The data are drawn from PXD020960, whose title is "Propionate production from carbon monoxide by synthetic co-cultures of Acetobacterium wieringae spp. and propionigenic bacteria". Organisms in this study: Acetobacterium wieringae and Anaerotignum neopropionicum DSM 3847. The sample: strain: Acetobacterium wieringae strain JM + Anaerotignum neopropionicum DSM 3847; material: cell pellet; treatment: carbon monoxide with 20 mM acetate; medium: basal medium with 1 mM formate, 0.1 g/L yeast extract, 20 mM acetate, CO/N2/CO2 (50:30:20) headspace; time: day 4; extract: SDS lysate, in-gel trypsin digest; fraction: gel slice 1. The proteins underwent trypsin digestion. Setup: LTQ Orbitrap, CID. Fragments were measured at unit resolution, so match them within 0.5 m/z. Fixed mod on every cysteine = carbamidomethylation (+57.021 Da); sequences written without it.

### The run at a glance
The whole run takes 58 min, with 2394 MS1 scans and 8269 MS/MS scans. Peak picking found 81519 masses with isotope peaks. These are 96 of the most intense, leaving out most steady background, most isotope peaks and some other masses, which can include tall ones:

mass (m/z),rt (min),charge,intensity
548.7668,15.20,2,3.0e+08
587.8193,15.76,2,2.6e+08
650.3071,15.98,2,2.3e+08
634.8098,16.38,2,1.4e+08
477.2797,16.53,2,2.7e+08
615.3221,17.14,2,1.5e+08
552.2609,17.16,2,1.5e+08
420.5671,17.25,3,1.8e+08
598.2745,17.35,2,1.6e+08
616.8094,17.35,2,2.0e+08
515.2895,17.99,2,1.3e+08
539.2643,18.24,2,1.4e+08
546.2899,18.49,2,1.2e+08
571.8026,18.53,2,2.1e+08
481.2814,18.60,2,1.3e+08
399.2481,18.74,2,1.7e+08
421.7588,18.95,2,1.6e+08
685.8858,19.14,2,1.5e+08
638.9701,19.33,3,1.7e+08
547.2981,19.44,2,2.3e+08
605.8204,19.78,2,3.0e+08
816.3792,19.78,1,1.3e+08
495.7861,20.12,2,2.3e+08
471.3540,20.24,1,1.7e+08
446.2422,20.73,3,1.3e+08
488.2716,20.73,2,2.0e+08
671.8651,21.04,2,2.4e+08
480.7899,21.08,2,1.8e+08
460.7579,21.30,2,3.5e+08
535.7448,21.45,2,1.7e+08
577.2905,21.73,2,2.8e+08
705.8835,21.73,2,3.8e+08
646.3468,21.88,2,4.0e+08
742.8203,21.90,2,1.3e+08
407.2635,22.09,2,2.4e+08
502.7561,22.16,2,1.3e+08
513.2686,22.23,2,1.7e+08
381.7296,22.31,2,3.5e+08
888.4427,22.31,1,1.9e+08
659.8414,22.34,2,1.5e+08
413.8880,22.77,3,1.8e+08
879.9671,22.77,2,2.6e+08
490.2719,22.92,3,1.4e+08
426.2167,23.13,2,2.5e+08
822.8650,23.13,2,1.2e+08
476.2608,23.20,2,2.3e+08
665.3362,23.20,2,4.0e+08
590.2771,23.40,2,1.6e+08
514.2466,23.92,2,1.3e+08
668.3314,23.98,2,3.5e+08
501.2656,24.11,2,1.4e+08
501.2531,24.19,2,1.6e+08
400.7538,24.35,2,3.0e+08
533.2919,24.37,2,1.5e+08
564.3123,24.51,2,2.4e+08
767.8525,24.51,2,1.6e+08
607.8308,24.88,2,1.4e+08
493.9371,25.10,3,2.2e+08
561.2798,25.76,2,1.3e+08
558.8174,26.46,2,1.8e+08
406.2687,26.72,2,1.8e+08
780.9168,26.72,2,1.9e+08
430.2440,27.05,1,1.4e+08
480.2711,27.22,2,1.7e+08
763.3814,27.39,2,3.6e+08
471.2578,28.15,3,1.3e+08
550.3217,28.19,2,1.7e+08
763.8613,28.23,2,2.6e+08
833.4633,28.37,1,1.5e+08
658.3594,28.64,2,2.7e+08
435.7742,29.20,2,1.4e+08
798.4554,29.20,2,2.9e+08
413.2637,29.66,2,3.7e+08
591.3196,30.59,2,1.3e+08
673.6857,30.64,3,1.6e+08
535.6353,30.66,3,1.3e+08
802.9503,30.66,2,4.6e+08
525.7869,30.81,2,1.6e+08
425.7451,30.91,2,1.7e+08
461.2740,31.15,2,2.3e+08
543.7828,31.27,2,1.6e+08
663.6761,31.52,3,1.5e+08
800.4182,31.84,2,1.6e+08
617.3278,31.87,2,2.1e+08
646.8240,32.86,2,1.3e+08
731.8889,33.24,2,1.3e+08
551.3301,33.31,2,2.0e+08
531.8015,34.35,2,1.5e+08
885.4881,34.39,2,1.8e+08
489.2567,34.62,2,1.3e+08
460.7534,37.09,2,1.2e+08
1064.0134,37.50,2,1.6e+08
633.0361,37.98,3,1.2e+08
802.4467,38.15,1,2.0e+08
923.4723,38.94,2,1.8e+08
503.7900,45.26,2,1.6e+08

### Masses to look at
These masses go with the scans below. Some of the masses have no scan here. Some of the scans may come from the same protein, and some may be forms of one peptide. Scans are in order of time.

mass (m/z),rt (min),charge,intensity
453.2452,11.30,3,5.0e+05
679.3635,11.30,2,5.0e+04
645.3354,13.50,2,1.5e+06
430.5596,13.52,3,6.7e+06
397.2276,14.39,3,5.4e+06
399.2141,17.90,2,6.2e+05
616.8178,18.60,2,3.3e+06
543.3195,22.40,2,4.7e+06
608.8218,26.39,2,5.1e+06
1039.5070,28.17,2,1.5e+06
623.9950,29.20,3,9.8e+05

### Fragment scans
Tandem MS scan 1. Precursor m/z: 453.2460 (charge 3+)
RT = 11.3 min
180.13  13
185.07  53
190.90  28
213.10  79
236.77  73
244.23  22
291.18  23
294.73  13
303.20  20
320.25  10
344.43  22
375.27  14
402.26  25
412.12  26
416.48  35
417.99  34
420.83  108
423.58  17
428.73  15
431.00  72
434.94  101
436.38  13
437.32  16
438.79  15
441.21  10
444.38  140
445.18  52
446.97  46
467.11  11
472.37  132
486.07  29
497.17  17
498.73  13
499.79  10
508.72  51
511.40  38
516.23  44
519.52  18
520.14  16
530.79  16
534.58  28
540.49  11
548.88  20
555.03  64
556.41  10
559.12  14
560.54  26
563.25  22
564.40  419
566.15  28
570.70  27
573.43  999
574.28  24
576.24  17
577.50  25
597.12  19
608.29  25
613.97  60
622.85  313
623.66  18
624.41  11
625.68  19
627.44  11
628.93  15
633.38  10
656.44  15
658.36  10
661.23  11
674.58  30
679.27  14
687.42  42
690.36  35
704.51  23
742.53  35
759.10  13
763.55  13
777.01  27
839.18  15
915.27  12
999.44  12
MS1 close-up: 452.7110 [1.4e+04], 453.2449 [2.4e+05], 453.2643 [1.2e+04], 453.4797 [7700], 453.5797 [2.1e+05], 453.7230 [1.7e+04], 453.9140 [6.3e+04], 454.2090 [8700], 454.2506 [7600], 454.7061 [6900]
Leading candidate: IVEEKDATPVEK (very strong, 99%)
What each peak is: 472.37 is y4; 573.43 is y5; 622.85 is y11^2+; 213.10 is b2; 564.40 is y10-H2O^2+; 434.94 is b8-H2O^2+; 574.28 is y5 M+1

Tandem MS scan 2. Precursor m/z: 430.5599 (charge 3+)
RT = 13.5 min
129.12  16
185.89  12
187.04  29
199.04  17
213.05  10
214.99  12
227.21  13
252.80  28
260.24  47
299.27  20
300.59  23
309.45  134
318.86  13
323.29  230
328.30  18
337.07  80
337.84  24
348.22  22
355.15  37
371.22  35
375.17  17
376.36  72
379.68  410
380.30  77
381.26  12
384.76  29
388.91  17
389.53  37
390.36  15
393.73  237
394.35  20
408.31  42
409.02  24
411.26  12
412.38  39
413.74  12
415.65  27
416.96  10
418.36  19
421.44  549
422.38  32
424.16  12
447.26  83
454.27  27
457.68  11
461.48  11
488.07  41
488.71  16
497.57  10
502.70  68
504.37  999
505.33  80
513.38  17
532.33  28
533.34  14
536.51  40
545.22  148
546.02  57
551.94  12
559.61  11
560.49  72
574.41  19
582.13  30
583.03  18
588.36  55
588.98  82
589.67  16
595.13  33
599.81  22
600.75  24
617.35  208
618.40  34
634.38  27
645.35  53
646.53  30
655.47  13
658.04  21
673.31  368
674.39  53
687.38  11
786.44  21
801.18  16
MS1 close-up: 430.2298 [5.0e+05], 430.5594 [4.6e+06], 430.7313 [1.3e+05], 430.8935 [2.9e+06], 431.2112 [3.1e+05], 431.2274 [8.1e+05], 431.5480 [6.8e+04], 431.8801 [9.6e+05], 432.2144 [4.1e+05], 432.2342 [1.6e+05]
Leading candidate: IGKDCVIGANSR (very strong, 99%)
What each peak is: 376.36 is y3; 447.26 is y4; 504.37 is y5; 617.35 is y6; 309.45 is y6^2+; 560.49 is y10^2+; 588.98 is y11^2+; 673.31 is b6; 337.07 is b6^2+; 786.44 is b7; 393.73 is b7^2+; 505.33 is y5 M+1; 618.40 is y6 M+1; 674.39 is b6 M+1

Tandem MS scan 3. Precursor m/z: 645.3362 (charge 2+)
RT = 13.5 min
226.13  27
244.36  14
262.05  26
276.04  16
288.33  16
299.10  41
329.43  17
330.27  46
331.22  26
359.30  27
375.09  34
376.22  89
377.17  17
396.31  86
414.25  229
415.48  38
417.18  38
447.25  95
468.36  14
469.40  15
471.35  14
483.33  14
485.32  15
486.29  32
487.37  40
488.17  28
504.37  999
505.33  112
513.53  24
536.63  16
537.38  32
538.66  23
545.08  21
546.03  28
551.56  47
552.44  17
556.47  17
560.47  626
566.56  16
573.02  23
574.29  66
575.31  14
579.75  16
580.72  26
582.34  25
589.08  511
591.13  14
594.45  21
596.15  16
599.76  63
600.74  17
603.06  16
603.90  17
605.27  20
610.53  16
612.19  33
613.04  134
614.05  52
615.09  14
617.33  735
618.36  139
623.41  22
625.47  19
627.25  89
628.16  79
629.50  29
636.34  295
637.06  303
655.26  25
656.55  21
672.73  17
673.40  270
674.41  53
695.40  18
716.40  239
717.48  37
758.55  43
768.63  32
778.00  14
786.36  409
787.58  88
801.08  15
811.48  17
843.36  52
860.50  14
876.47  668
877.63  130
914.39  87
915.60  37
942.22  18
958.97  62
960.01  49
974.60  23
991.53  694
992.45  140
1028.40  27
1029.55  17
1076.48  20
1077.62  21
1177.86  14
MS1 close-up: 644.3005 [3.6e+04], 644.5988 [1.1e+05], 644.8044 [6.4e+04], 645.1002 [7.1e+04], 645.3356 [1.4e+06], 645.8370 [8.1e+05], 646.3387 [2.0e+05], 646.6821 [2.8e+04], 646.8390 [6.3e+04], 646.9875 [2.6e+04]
Same neutral mass as scan 2, at another charge and at about the same time. Shared peaks include scan 2's b6, b7, y3, y4, y5, y6, y10^2+ and y11^2+.
Leading candidate: IGKDCVIGANSR (very strong, 99%)
What each peak is: 262.05 is y2; 376.22 is y3; 447.25 is y4; 504.37 is y5; 617.33 is y6; 716.40 is y7; 876.47 is y8; 991.53 is y9; 560.47 is y10^2+; 589.08 is y11^2+; 299.10 is b3; 414.25 is b4; 574.29 is b5; 673.40 is b6; 786.36 is b7; 843.36 is b8; 914.39 is b9; 1028.40 is b10; 486.29 is y5-H2O; 396.31 is b4-H2O; 655.26 is b6-H2O; 636.34 is precursor-H2O^2+; 377.17 is y3 M+1; 505.33 is y5 M+1; 575.31 is b5 M+1; 618.36 is y6 M+1; 674.41 is b6 M+1; 717.48 is y7 M+1; 877.63 is y8 M+1; 992.45 is y9 M+1; 1029.55 is b10 M+1

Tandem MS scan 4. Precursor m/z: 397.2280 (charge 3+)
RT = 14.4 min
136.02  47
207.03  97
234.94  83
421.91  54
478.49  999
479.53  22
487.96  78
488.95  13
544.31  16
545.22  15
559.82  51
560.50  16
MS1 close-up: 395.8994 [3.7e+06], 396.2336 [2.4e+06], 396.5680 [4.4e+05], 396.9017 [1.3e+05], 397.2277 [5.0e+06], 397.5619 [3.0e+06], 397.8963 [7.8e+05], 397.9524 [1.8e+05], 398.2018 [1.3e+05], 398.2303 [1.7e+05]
Leading candidate: AYIRPGSQIGK (moderate, 75%)
What each peak is: 421.91 is y8^2+; 478.49 is y9^2+; 559.82 is y10^2+; 234.94 is b2; 207.03 is a2; 136.02 is immonium Y

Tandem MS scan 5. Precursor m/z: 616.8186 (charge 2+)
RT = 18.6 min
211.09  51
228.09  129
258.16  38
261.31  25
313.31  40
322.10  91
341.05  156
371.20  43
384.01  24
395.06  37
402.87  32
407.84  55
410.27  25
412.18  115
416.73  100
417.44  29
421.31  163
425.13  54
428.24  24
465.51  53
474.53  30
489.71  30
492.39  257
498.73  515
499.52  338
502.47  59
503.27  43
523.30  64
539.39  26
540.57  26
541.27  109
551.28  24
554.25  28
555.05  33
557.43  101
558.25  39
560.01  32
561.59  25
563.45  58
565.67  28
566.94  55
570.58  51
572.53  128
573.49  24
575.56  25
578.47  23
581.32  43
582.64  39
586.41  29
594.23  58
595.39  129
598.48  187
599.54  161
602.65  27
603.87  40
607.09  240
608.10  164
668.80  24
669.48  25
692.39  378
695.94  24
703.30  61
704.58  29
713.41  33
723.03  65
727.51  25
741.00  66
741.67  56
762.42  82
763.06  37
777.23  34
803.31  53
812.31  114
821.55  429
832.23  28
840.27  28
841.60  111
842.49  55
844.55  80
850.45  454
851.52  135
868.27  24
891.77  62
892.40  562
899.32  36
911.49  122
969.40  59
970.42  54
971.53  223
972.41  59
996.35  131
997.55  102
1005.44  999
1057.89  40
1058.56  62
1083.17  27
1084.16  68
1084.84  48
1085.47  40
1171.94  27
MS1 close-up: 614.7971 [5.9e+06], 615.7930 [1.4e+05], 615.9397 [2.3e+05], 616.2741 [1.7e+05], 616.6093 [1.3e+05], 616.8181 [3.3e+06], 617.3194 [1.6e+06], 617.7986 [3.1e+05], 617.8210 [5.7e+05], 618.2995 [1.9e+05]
Leading candidate: VQLAEAEAVM(ox)R (very strong, 99%)
What each peak is: 322.10 is y2; 421.31 is y3; 492.39 is y4; 692.39 is y6; 821.55 is y7; 892.40 is y8; 1005.44 is y9; 228.09 is b2; 341.05 is b3; 412.18 is b4; 541.27 is b5; 812.31 is b8; 911.49 is b9; 1058.56 is b10; 803.31 is y7-H2O; 211.09 is b2-NH3; 523.30 is b5-H2O; 594.23 is b6-H2O; 595.39 is b6-NH3; 313.31 is a3

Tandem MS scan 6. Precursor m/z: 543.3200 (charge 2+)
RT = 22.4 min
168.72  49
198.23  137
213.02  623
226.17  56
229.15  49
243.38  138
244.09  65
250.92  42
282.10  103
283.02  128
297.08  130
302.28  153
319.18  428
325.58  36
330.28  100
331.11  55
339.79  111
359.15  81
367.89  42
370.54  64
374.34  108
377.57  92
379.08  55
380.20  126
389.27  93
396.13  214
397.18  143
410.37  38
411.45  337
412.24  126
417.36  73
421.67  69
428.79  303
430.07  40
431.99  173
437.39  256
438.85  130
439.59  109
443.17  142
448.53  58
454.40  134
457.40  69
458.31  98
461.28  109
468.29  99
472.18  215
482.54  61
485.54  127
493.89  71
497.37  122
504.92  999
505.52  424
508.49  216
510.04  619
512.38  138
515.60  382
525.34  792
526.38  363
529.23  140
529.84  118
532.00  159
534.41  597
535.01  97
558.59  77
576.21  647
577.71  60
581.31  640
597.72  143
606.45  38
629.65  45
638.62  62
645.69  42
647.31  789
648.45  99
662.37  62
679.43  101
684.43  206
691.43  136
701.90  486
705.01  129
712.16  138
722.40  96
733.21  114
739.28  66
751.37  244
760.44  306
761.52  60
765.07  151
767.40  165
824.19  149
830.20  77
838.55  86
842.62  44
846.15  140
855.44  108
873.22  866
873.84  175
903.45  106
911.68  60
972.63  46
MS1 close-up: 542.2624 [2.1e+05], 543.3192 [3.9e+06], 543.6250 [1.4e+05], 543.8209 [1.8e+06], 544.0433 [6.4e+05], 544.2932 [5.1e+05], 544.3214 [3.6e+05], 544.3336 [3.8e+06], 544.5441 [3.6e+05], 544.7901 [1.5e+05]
Leading candidate: VIILAAGEGSR (very strong, 99%)
What each peak is: 319.18 is y3; 504.92 is y5; 576.21 is y6; 647.31 is y7; 760.44 is y8; 873.22 is y9; 437.39 is y9^2+; 493.89 is y10^2+; 213.02 is b2; 581.31 is b6; 767.40 is b8; 430.07 is y4-H2O; 855.44 is y9-H2O; 534.41 is precursor-H2O^2+; 648.45 is y7 M+1; 761.52 is y8 M+1

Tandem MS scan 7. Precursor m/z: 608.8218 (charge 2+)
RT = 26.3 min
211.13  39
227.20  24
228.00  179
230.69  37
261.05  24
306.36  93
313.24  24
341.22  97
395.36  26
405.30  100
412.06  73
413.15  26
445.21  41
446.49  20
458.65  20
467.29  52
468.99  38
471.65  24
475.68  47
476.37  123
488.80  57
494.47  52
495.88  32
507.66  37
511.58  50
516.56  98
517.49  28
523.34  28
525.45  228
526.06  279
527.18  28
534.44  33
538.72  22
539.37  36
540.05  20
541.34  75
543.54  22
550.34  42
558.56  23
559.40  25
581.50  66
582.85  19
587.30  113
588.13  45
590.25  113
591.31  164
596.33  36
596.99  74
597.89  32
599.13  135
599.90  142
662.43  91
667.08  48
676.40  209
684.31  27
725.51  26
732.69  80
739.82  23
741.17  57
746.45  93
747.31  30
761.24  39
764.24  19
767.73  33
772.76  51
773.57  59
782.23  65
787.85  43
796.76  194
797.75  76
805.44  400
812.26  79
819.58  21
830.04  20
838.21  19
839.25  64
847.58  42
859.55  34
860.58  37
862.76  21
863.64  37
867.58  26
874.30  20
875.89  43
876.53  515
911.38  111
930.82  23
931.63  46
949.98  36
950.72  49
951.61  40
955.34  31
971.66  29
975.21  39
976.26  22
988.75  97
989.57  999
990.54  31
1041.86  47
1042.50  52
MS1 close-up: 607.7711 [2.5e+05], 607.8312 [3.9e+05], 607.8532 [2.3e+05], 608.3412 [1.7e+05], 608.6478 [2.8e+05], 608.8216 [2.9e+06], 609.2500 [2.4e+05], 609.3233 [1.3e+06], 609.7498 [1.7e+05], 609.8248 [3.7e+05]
Compared with scan 5, this peptide measures about 15.99 Da lighter. Recurring here: that scan's b2, b3, b5 and b9. Moved by the same mass: scan 5's b10 to 1042.50, y2 to 306.36, y3 to 405.30, y4 to 476.37, y6 to 676.40.
Leading candidate: VQLAEAEAVMR (very strong, 99%)
What each peak is: 306.36 is y2; 405.30 is y3; 476.37 is y4; 676.40 is y6; 805.44 is y7; 876.53 is y8; 989.57 is y9; 228.00 is b2; 341.22 is b3; 541.34 is b5; 911.38 is b9; 1042.50 is b10; 587.30 is y5-H2O; 211.13 is b2-NH3; 395.36 is b4-NH3; 523.34 is b5-H2O; 313.24 is a3; 599.90 is precursor-H2O^2+; 588.13 is y5-H2O M+1; 990.54 is y9 M+1

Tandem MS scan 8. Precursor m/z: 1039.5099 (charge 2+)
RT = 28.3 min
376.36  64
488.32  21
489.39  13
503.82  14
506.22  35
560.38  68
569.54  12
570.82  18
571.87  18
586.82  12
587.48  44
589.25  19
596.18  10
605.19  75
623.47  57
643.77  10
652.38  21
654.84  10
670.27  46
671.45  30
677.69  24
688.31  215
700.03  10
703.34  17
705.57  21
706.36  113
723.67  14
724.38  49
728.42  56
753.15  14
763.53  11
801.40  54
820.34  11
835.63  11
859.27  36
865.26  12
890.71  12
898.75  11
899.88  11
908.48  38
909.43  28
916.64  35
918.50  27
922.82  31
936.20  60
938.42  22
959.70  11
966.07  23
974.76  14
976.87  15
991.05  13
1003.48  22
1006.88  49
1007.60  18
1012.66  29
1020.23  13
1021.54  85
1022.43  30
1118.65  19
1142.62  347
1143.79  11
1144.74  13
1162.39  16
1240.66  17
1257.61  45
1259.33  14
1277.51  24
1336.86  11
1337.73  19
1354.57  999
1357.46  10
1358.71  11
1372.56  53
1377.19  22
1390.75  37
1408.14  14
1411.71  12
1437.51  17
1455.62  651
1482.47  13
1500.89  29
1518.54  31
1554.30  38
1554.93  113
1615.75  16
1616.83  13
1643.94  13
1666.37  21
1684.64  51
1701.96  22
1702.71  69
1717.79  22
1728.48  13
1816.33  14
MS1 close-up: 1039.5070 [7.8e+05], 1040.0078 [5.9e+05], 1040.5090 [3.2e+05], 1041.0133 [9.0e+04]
Leading candidate: TTGTYVTPDPEDIQAINSR (very strong, 99%)
What each peak is: 376.36 is y3; 560.38 is y5; 688.31 is y6; 801.40 is y7; 916.64 is y8; 1142.62 is y10; 1257.61 is y11; 1354.57 is y12; 1455.62 is y13; 728.42 is y13^2+; 1554.93 is y14; 1717.79 is y15; 938.42 is y17^2+; 623.47 is b6; 724.38 is b7; 1277.51 is b12; 1390.75 is b13; 1518.54 is b14; 1702.71 is b16; 670.27 is y6-H2O; 506.22 is b5-H2O; 605.19 is b6-H2O; 706.36 is b7-H2O; 918.50 is b9-H2O; 1372.56 is b13-H2O; 908.48 is a9; 1143.79 is y10 M+1

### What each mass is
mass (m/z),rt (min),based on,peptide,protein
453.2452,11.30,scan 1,IVEEKDATPVEK,glmU
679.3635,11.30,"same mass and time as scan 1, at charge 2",IVEEKDATPVEK,glmU
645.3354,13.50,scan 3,IGKDCVIGANSR,glmU
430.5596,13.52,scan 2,IGKDCVIGANSR,glmU
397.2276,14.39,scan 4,AYIRPGSQIGK (uncertain),"glmU, if the peptide is right"
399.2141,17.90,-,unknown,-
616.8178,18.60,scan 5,VQLAEAEAVM(ox)R,glmU
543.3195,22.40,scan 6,VIILAAGEGSR,glmU
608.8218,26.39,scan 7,VQLAEAEAVMR,glmU
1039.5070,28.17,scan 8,TTGTYVTPDPEDIQAINSR,glmU
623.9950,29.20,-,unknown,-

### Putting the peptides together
- Scans 1, 2, 3, 5, 6, 7 and 8: 5 peptides of Bifunctional protein GlmU (glmU, A0A5D0WJR2). These scans cover residues 10-20, 157-168, 216-245 and 291-302 of its 456 residues. Scan 4 may belong here too.